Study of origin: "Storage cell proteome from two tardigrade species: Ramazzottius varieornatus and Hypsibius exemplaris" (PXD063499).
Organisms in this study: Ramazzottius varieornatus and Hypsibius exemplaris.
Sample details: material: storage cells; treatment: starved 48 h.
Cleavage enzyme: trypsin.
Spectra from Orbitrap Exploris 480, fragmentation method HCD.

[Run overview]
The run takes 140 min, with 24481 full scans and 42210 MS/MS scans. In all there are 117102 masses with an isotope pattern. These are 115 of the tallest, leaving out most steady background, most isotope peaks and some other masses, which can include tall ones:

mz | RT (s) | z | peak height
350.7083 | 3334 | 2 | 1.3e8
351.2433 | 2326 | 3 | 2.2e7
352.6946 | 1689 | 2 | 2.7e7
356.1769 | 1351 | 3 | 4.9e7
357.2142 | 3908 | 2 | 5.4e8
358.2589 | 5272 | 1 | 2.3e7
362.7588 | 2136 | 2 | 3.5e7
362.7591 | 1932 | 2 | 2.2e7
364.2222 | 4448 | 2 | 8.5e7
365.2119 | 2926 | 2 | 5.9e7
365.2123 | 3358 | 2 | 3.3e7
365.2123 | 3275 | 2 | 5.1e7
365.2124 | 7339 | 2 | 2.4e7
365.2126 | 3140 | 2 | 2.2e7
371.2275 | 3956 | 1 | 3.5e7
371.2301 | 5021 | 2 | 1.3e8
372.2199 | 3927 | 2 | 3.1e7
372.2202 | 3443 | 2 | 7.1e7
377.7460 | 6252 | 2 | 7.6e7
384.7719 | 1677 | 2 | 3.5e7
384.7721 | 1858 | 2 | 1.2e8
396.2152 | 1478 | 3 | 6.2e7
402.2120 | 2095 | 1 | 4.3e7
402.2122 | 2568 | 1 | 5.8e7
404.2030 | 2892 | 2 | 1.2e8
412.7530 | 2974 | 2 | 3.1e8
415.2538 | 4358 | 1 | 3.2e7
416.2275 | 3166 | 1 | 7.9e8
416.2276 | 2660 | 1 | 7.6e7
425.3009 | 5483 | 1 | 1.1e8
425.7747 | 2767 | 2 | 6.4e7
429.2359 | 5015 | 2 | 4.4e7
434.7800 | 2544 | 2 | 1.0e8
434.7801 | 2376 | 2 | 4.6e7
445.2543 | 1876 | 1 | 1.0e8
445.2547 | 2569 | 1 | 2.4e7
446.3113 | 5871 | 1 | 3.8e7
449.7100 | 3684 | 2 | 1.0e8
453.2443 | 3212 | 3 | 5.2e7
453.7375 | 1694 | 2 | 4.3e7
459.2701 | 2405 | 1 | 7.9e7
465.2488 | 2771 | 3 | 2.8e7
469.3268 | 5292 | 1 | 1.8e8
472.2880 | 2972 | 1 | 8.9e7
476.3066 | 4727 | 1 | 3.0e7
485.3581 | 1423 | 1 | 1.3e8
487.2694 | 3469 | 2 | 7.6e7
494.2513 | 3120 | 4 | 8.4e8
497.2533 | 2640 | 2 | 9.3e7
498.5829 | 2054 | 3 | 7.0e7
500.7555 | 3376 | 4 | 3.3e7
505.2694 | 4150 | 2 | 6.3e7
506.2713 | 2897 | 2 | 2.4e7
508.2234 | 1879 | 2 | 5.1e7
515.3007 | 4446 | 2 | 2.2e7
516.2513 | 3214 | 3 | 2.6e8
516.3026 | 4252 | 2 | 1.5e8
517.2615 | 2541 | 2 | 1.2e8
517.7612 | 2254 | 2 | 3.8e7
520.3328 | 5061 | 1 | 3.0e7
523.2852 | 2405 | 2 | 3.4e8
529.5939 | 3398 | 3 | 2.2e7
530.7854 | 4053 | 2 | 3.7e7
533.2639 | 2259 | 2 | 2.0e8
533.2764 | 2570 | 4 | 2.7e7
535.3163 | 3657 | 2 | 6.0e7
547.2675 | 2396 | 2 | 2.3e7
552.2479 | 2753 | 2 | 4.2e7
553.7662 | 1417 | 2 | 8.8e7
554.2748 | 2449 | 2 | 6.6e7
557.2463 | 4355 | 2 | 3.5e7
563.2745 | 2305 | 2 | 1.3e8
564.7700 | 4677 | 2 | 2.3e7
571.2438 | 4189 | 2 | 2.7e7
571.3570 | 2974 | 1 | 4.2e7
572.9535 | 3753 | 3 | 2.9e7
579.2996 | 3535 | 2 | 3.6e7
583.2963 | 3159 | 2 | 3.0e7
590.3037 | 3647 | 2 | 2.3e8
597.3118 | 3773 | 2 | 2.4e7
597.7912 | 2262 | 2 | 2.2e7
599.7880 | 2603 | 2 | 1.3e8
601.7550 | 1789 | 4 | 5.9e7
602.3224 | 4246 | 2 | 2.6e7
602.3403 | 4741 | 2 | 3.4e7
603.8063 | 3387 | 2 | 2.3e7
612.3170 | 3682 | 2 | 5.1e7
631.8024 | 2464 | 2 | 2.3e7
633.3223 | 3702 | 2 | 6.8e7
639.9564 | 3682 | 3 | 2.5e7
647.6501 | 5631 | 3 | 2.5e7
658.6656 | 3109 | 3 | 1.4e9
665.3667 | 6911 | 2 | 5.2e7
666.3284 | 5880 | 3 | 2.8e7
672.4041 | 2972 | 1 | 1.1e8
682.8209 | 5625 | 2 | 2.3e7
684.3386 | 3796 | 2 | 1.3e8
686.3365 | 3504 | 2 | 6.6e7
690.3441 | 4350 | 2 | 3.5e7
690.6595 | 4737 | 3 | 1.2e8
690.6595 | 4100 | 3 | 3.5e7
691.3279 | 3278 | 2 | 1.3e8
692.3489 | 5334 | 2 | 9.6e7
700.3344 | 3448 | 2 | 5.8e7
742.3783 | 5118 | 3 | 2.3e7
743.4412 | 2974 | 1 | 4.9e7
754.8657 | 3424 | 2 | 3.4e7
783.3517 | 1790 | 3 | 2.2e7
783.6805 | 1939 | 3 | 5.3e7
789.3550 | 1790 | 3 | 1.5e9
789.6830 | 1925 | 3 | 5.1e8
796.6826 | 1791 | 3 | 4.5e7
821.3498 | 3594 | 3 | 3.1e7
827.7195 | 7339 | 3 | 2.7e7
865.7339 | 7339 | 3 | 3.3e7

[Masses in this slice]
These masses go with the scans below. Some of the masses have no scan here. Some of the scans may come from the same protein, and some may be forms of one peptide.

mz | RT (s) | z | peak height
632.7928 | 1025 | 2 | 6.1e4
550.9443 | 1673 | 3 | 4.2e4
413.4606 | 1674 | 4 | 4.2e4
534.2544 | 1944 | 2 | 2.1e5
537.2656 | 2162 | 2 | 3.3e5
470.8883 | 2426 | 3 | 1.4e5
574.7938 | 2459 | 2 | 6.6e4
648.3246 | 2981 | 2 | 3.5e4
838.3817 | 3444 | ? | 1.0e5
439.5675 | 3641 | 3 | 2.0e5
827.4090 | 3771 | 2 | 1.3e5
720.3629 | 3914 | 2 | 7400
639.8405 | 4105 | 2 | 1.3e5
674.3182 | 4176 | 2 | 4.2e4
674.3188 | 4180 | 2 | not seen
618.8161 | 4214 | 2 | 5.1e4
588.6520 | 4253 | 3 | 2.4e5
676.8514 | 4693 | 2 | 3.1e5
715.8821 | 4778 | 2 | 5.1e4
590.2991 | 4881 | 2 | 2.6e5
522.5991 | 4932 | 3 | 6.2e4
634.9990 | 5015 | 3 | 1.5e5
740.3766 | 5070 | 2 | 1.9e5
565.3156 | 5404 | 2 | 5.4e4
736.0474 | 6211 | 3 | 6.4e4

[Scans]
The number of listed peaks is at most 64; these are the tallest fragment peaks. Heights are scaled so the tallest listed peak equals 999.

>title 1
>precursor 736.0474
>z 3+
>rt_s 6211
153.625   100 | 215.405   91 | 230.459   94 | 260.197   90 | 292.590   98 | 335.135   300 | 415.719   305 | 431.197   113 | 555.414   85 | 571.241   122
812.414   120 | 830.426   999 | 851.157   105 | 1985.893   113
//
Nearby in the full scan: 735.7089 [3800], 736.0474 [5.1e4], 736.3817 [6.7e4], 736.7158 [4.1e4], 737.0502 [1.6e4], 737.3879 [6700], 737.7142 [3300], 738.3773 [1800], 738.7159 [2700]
Candidates:
  NGYVLISLTSNDVPGTAEDLK (uncertain, 60%)
  anything else (uncertain, 40%)
Source protein: Cystatin domain-containing protein (BV898_07597, A0A1W0WT69), if the peptide is right
Annotated peaks: [(260.197, "y2"), (335.135, "b3"), (415.719, "y8^2"), (812.414, "y8-H2O"), (830.426, "y8")]

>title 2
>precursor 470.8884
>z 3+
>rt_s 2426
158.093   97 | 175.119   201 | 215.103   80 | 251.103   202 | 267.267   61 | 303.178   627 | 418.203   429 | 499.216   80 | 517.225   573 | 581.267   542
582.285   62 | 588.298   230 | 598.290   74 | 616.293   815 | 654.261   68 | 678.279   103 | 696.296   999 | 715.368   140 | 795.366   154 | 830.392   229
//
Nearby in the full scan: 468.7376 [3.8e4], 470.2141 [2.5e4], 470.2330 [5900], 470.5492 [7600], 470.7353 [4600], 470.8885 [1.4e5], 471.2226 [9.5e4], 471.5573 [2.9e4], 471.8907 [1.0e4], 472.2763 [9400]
Candidates:
  KGDTDVVDYDGAR (secure, 99%)
Source protein: protein disulfide-isomerase (BV898_17792, A0A9X6RMH1)
Annotated peaks: [(158.093, "y1-NH3"), (175.119, "y1"), (215.103, "int(DV)"), (303.178, "y3"), (418.203, "y4"), (499.216, "b5-H2O"), (517.225, "b5"), (581.267, "y5"), (588.298, "a6"), (598.290, "b6-H2O"), (616.293, "b6"), (678.279, "y6-H2O"), (696.296, "y6"), (715.368, "b7"), (795.366, "y7"), (830.392, "b8")]

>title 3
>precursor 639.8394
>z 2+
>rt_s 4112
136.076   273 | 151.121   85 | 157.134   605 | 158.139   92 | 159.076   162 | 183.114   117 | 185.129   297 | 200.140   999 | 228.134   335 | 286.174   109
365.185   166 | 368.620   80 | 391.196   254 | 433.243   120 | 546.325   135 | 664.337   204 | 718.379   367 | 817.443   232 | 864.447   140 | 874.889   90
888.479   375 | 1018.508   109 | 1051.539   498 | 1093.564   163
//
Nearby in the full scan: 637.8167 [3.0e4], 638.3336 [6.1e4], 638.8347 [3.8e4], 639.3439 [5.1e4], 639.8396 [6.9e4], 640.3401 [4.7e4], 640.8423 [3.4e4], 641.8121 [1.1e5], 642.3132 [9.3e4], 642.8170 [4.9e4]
Candidates:
  NIYAVGDITGQK (secure, 99%)
Source protein: Glutathione reductase (BV898_12893, A0A1W0WCD7)
Annotated peaks: [(136.076, "Imm-Y"), (159.076, "int(TG)"), (200.140, "a2"), (228.134, "b2"), (391.196, "b3"), (433.243, "y4"), (546.325, "y5"), (718.379, "y7"), (817.443, "y8"), (888.479, "y9"), (1051.539, "y10")]

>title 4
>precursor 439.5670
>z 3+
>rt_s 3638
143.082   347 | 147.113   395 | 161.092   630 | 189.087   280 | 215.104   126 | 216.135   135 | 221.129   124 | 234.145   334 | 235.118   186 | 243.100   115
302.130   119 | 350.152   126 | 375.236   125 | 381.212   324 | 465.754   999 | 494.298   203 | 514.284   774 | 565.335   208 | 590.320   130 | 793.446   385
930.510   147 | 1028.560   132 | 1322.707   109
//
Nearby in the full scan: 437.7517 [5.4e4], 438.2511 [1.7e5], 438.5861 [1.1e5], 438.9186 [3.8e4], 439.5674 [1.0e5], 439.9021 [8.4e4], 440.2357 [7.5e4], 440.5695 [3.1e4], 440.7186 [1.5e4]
Candidates:
  TSTPHDLALFSK (secure, 99%)
Source protein: 3-hydroxyacyl-CoA dehydrogenase type-2 (BV898_03271, A0A1W0X605)
Annotated peaks: [(147.113, "y1"), (161.092, "a2"), (189.087, "b2"), (216.135, "y2-H2O"), (234.145, "y2"), (235.118, "int(PH)"), (381.212, "y3"), (465.754, "y8^2"), (494.298, "y4"), (514.284, "y9^2"), (565.335, "y5"), (793.446, "y7"), (930.510, "y8")]

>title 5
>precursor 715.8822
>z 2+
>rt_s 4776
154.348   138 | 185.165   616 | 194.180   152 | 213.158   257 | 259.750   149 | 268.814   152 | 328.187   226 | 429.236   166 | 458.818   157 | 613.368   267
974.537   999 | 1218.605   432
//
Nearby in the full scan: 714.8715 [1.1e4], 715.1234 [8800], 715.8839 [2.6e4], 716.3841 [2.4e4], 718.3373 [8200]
Candidates:
  LVDEPYTPLEVR (probable, 90%)
Source protein: Clu domain-containing protein (RvY_14242-1, A0A1D1VUI4, Ramazzottius varieornatus)
Annotated peaks: [(185.165, "a2"), (213.158, "b2"), (328.187, "b3"), (613.368, "y5"), (974.537, "y8"), (1218.605, "y10")]

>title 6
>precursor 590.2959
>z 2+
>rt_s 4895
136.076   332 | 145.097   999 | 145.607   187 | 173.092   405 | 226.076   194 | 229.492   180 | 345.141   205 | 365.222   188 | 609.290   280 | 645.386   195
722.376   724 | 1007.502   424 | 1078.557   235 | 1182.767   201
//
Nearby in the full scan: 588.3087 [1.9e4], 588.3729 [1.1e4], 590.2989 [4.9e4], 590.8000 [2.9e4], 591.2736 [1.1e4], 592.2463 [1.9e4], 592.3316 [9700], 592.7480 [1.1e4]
Candidates:
  TADGIIDEAFK (probable, 90%)
Source protein: protein disulfide-isomerase (BV898_17792, A0A9X6RMH1)
Annotated peaks: [(145.097, "a2"), (173.092, "b2"), (345.141, "b4"), (365.222, "y3"), (609.290, "y5"), (722.376, "y6"), (1007.502, "y9"), (1078.557, "y10")]

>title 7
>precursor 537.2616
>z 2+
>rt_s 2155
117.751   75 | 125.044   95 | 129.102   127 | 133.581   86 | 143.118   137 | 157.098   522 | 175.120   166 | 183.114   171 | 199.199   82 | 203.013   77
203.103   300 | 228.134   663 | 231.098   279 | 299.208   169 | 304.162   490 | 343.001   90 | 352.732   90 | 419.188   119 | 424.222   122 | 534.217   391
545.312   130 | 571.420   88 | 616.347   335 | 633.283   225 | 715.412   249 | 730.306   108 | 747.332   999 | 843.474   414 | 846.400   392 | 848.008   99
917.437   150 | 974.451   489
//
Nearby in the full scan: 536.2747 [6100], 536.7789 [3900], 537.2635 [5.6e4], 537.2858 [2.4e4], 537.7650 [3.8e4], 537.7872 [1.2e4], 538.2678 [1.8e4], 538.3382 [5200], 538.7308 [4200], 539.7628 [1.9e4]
Candidates:
  VGAVNVDDER (probable, 90%)
Source protein: protein disulfide-isomerase (BV898_17792, A0A9X6RMH1)
Annotated peaks: [(129.102, "a2"), (157.098, "b2"), (175.120, "y1"), (228.134, "b3"), (304.162, "y2"), (419.188, "y3"), (424.222, "b5-NH3"), (534.217, "y4"), (633.283, "y5"), (730.306, "y6-NH3"), (747.332, "y6"), (846.400, "y7"), (917.437, "y8"), (974.451, "y9")]

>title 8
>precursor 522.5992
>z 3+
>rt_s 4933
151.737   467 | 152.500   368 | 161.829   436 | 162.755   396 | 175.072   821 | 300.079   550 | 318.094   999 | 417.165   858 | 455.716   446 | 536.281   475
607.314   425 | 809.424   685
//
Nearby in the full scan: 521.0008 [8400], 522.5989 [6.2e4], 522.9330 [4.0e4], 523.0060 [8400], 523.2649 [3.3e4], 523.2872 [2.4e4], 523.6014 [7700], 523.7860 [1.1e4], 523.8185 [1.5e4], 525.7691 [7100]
Candidates:
  DSDVVQLTTANFQK (probable, 90%)
Source protein: protein disulfide-isomerase (BV898_17792, A0A9X6RMH1)
Annotated peaks: [(175.072, "a2"), (300.079, "b3-H2O"), (318.094, "b3"), (417.165, "b4"), (536.281, "y4"), (607.314, "y5"), (809.424, "y7")]

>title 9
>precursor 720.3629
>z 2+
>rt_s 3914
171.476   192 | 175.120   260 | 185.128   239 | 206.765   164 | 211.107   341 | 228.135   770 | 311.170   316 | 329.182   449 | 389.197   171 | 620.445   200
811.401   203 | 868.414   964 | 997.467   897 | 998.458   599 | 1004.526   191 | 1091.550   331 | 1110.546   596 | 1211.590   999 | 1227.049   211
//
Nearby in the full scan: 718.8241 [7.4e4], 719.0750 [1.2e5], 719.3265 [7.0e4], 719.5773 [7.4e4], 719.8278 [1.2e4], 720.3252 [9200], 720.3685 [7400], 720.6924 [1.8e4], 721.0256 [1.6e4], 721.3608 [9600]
Candidates:
  VQTLEGSGTDYLR picked at isotope +1 (secure, 99%)
Source protein: Nidogen-1 (BV898_13788, A0A1W0W9M4)
Annotated peaks: [(175.120, "y1"), (211.107, "b2-NH3"), (228.135, "b2"), (311.170, "b3-H2O"), (329.182, "b3"), (811.401, "y7"), (868.414, "y8"), (997.467, "y9"), (1110.546, "y10"), (1211.590, "y11")]

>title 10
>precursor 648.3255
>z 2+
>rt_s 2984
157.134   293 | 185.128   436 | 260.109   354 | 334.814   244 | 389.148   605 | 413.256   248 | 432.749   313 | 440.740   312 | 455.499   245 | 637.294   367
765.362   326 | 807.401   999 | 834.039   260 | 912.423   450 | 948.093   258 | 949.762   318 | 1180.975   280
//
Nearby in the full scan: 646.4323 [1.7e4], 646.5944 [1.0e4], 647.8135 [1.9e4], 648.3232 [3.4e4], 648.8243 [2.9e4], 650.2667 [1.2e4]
Candidates:
  LAAQFQSM[Oxidation]EVR (probable, 90%)
Source protein: Ras-related GTP-binding protein A (BV898_18087, A0A9X6NNG0)
Annotated peaks: [(157.134, "a2"), (185.128, "b2"), (637.294, "y5"), (765.362, "y6"), (912.423, "y7")]

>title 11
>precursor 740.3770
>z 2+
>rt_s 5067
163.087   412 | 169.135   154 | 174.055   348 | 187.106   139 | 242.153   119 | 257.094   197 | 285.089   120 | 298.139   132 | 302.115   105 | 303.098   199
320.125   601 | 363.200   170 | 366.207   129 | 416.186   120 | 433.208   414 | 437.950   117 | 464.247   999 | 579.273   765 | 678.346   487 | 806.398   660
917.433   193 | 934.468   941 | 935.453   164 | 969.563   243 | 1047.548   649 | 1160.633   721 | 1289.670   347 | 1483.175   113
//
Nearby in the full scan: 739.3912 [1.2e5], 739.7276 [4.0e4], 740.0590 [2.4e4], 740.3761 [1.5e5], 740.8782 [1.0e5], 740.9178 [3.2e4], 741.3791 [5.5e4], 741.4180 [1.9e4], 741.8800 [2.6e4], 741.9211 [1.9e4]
Candidates: none found

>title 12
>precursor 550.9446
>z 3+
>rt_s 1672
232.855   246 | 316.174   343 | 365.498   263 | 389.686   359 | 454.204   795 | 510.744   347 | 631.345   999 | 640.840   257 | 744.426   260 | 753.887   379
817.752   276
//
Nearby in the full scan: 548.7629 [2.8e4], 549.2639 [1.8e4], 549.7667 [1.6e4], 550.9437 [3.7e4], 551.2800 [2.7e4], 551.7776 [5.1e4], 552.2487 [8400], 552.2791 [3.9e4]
Candidates:
  SGGDARPHELPVGSSGK (probable, 90%)
Source protein: Nidogen-1 (BV898_13788, A0A1W0W9M4)
Annotated peaks: [(316.174, "y7^2"), (389.686, "b8^2"), (454.204, "b9^2"), (510.744, "b10^2"), (631.345, "y7"), (744.426, "y8"), (753.887, "y15^2")]

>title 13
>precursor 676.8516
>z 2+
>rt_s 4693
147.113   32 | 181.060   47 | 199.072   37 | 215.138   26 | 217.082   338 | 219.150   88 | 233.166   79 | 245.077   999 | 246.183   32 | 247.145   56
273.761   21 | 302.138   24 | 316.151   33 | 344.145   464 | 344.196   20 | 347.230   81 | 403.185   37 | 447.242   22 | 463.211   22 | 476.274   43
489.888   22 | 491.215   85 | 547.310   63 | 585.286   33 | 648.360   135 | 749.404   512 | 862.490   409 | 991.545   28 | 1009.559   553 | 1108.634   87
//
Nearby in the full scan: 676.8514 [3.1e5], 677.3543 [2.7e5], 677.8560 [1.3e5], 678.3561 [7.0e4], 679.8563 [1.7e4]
Candidates:
  DEVFITTAETVK (secure, 99%)
Source protein: Nesprin-1 (BV898_01949, A0A1W0XA64)
Annotated peaks: [(147.113, "y1"), (215.138, "int(IT)"), (217.082, "a2"), (219.150, "int(VF-CO)"), (245.077, "b2"), (246.183, "y2"), (247.145, "int(VF)"), (302.138, "int(TAE)"), (316.151, "a3"), (344.145, "b3"), (347.230, "y3"), (403.185, "int(TTAE)"), (476.274, "y4"), (491.215, "b4"), (547.310, "y5"), (648.360, "y6"), (749.404, "y7"), (862.490, "y8"), (991.545, "y9-H2O"), (1009.559, "y9"), (1108.634, "y10")]

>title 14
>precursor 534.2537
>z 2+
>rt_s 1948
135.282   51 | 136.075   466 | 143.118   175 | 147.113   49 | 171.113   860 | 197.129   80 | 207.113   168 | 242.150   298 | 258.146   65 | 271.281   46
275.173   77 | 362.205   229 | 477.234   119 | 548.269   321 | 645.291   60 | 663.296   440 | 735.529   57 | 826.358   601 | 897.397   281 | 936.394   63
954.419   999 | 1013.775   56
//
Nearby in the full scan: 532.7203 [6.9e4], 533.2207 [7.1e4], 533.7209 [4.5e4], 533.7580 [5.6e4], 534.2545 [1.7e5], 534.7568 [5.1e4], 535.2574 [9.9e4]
Candidates:
  LGAYDADSQK (secure, 99%)
Source protein: protein disulfide-isomerase (BV898_17792, A0A9X6RMH1)
Annotated peaks: [(136.075, "Imm-Y"), (143.118, "a2"), (147.113, "y1"), (171.113, "b2"), (242.150, "b3"), (258.146, "y2-NH3"), (275.173, "y2"), (362.205, "y3"), (477.234, "y4"), (548.269, "y5"), (645.291, "y6-H2O"), (663.296, "y6"), (826.358, "y7"), (897.397, "y8"), (954.419, "y9")]

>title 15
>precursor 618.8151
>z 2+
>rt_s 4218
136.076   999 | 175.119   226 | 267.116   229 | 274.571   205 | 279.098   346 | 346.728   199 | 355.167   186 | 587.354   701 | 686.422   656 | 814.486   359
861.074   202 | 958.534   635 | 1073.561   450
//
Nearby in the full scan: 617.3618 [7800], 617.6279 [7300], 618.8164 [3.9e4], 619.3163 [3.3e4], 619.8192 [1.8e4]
Candidates:
  YDGSQVEAVLR (secure, 99%)
Source protein: Nidogen-1 (BV898_13788, A0A1W0W9M4)
Annotated peaks: [(136.076, "Imm-Y"), (175.119, "y1"), (279.098, "b2"), (587.354, "y5"), (686.422, "y6"), (814.486, "y7"), (958.534, "y9"), (1073.561, "y10")]

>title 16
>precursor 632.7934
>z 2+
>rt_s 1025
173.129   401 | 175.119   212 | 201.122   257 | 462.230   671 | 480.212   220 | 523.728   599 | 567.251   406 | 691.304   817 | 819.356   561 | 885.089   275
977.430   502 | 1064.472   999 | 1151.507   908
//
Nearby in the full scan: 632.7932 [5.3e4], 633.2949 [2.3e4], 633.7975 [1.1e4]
Candidates:
  ISSGTQNDGTER (secure, 99%)
Source protein: 14-3-3 protein epsilon (BV898_05026, A0A1W0X0F9)
Annotated peaks: [(173.129, "a2"), (175.119, "y1"), (201.122, "b2"), (462.230, "y4"), (480.212, "y9-H2O^2"), (523.728, "y10-H2O^2"), (567.251, "y11-H2O^2"), (691.304, "y6"), (819.356, "y7"), (977.430, "y9"), (1064.472, "y10"), (1151.507, "y11")]

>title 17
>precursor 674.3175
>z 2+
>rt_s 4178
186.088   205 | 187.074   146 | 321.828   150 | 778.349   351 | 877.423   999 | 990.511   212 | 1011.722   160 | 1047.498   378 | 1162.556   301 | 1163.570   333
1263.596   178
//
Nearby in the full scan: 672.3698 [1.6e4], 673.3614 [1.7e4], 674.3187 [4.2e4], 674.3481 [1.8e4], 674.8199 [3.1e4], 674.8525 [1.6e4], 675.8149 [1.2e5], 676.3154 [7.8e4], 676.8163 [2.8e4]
Candidates:
  NADGIVAW[Dioxidation]ANER (outside chance, 35%)
  anything else (favoured, 65%)
Source protein: protein disulfide-isomerase (BV898_17792, A0A9X6RMH1), if the peptide is right
Annotated peaks: [(186.088, "b2"), (187.074, "int(AD)"), (778.349, "y6"), (877.423, "y7"), (990.511, "y8"), (1162.556, "y10")]

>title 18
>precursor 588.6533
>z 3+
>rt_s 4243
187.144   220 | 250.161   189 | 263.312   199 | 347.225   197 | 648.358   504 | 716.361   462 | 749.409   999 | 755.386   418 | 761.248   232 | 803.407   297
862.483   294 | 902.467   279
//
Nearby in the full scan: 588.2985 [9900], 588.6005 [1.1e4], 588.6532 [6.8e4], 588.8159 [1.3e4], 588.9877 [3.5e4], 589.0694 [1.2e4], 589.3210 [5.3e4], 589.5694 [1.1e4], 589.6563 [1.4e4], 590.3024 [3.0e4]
Relative to scan 13, this peptide measures about 411.25 Da heavier. Shared peaks include that scan's y3, y6, y7 and y8. Shifted by that mass: that scan's b3 to 755.386 (b7 here), b4 to 902.467 (b8 here).
Candidates:
  VSPKDEVFITTAETVK (probable, 90%)
Source protein: Nesprin-1 (BV898_01949, A0A1W0XA64)
Annotated peaks: [(347.225, "y3"), (648.358, "y6"), (716.361, "int(PKDEVF)"), (749.409, "y7"), (755.386, "b7"), (862.483, "y8"), (902.467, "b8")]

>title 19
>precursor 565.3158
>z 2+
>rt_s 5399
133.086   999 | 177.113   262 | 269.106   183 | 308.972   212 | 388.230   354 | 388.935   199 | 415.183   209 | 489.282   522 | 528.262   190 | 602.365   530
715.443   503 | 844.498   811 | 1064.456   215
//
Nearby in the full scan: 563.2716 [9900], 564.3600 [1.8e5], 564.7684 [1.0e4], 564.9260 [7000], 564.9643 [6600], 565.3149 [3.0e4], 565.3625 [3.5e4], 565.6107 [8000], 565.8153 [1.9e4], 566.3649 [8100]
Candidates:
  DGIELITGVGR (secure, 99%)
Source protein: Glutathione reductase (BV898_12893, A0A1W0WCD7)
Annotated peaks: [(388.230, "y4"), (415.183, "b4"), (489.282, "y5"), (528.262, "b5"), (602.365, "y6"), (715.443, "y7"), (844.498, "y8")]

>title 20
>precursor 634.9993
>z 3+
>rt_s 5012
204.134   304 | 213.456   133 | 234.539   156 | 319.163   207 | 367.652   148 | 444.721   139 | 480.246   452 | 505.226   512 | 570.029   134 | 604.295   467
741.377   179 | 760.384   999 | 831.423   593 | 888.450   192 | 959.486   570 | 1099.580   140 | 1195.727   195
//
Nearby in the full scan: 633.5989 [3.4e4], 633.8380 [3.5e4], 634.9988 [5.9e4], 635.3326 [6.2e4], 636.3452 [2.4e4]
Candidates:
  TEGKPEVFALAGVVGEDGK (secure, 99%)
Source protein: Nidogen-1 (BV898_13788, A0A1W0W9M4)
Annotated peaks: [(204.134, "y2"), (319.163, "y3"), (480.246, "b9^2"), (505.226, "y5"), (604.295, "y6"), (741.377, "b7"), (760.384, "y8"), (831.423, "y9"), (888.450, "b8"), (959.486, "b9")]

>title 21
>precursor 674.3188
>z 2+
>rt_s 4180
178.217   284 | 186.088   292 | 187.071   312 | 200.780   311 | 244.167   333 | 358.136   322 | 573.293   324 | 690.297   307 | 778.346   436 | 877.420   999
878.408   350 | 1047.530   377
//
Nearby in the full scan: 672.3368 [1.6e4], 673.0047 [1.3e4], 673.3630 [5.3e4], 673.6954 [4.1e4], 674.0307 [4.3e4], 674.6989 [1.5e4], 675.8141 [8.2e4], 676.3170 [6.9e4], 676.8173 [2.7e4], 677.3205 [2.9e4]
Candidates:
  NADGIVAW[Dioxidation]ANER (outside chance, 35%)
  anything else (favoured, 65%)
Source protein: protein disulfide-isomerase (BV898_17792, A0A9X6RMH1), if the peptide is right
Annotated peaks: [(186.088, "b2"), (187.071, "int(AD)"), (358.136, "b4"), (690.297, "y5-NH3"), (778.346, "y6"), (877.420, "y7"), (1047.530, "y9")]

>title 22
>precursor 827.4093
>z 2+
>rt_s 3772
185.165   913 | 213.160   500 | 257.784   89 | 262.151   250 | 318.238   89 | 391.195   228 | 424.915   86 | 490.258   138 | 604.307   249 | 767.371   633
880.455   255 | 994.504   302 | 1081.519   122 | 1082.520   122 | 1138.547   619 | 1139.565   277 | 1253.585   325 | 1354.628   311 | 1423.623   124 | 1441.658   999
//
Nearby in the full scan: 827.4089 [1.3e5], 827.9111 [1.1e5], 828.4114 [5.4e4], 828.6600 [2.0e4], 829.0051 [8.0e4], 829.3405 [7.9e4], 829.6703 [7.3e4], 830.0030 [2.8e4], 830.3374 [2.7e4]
Candidates:
  IVSTDGSNIYNVESR (secure, 99%)
Source protein: WAP domain-containing protein (BV898_03487, A0A1W0X5R6)
Annotated peaks: [(185.165, "a2"), (213.160, "b2"), (262.151, "y2"), (391.195, "y3"), (490.258, "y4"), (604.307, "y5"), (767.371, "y6"), (880.455, "y7"), (994.504, "y8"), (1138.547, "y10"), (1253.585, "y11"), (1354.628, "y12"), (1441.658, "y13")]

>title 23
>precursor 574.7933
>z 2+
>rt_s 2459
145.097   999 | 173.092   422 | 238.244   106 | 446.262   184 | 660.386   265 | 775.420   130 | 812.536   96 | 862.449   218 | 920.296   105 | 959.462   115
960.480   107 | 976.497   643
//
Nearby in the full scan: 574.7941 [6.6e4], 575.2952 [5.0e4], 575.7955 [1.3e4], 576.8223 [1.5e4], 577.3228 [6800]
Candidates:
  TANSDTIGLEK (secure, 99%)
Source protein: Glutathione reductase (BV898_12893, A0A1W0WCD7)
Annotated peaks: [(145.097, "a2"), (173.092, "b2"), (446.262, "y4"), (660.386, "y6"), (775.420, "y7"), (862.449, "y8"), (959.462, "y9-NH3"), (976.497, "y9")]

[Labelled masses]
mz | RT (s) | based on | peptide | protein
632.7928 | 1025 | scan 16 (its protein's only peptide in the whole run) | ISSGTQNDGTER | 14-3-3 protein epsilon (A0A1W0X0F9) (rests on one peptide)
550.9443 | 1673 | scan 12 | SGGDARPHELPVGSSGK | Nidogen-1 (A0A1W0W9M4)
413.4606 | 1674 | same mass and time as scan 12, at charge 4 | SGGDARPHELPVGSSGK | Nidogen-1 (A0A1W0W9M4)
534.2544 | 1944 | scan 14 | LGAYDADSQK | protein disulfide-isomerase (A0A9X6RMH1)
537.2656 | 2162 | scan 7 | VGAVNVDDER | protein disulfide-isomerase (A0A9X6RMH1)
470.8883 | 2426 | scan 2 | KGDTDVVDYDGAR | protein disulfide-isomerase (A0A9X6RMH1)
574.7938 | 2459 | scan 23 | TANSDTIGLEK | Glutathione reductase (A0A1W0WCD7)
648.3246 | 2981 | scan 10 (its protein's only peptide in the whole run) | LAAQFQSM[Oxidation]EVR | Ras-related GTP-binding protein A (A0A9X6NNG0) (rests on one peptide)
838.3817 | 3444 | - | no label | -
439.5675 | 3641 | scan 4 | TSTPHDLALFSK | 3-hydroxyacyl-CoA dehydrogenase type-2 (A0A1W0X605)
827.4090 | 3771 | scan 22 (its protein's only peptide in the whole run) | IVSTDGSNIYNVESR | WAP domain-containing protein (A0A1W0X5R6) (rests on one peptide)
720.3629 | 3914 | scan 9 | VQTLEGSGTDYLR picked at isotope +1 | Nidogen-1 (A0A1W0W9M4)
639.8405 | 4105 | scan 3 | NIYAVGDITGQK | Glutathione reductase (A0A1W0WCD7)
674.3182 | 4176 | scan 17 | NADGIVAW[Dioxidation]ANER (only a guess) | protein disulfide-isomerase (A0A9X6RMH1), if the peptide is right
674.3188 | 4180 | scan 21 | NADGIVAW[Dioxidation]ANER (only a guess) | protein disulfide-isomerase (A0A9X6RMH1), if the peptide is right
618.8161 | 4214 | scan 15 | YDGSQVEAVLR | Nidogen-1 (A0A1W0W9M4)
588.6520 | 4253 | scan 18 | VSPKDEVFITTAETVK | Nesprin-1 (A0A1W0XA64)
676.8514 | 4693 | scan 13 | DEVFITTAETVK | Nesprin-1 (A0A1W0XA64)
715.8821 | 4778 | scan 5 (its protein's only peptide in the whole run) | LVDEPYTPLEVR | Clu domain-containing protein (A0A1D1VUI4) (rests on one peptide)
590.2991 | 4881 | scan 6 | TADGIIDEAFK | protein disulfide-isomerase (A0A9X6RMH1)
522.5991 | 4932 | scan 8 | DSDVVQLTTANFQK | protein disulfide-isomerase (A0A9X6RMH1)
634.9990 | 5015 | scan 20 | TEGKPEVFALAGVVGEDGK | Nidogen-1 (A0A1W0W9M4)
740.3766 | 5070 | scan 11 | no label | -
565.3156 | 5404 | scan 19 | DGIELITGVGR | Glutathione reductase (A0A1W0WCD7)
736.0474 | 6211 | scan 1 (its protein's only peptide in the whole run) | NGYVLISLTSNDVPGTAEDLK (uncertain) | Cystatin domain-containing protein (A0A1W0WT69), if the peptide is right (rests on one peptide)

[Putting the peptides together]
- Scans 2, 6, 7, 8 and 14: 5 peptides of protein disulfide-isomerase (BV898_17792, A0A9X6RMH1). These scans cover residues 26-39, 80-89, 121-131, 224-233 and 255-267 of its 452 residues. Scans 17 and 21 may belong here too.
- Scans 3, 19 and 23: 3 peptides of Glutathione reductase (BV898_12893, A0A1W0WCD7). These scans cover residues 160-170, 318-328 and 351-362 of its 506 residues.
- Scans 9, 12, 15 and 20: 4 peptides of Nidogen-1 (BV898_13788, A0A1W0W9M4). These scans cover residues 200-231, 913-923 and 1086-1102 of its 1154 residues.
- Scans 13 and 18: 2 peptides of Nesprin-1 (BV898_01949, A0A1W0XA64). These scans cover residues 1158-1173 of its 1199 residues.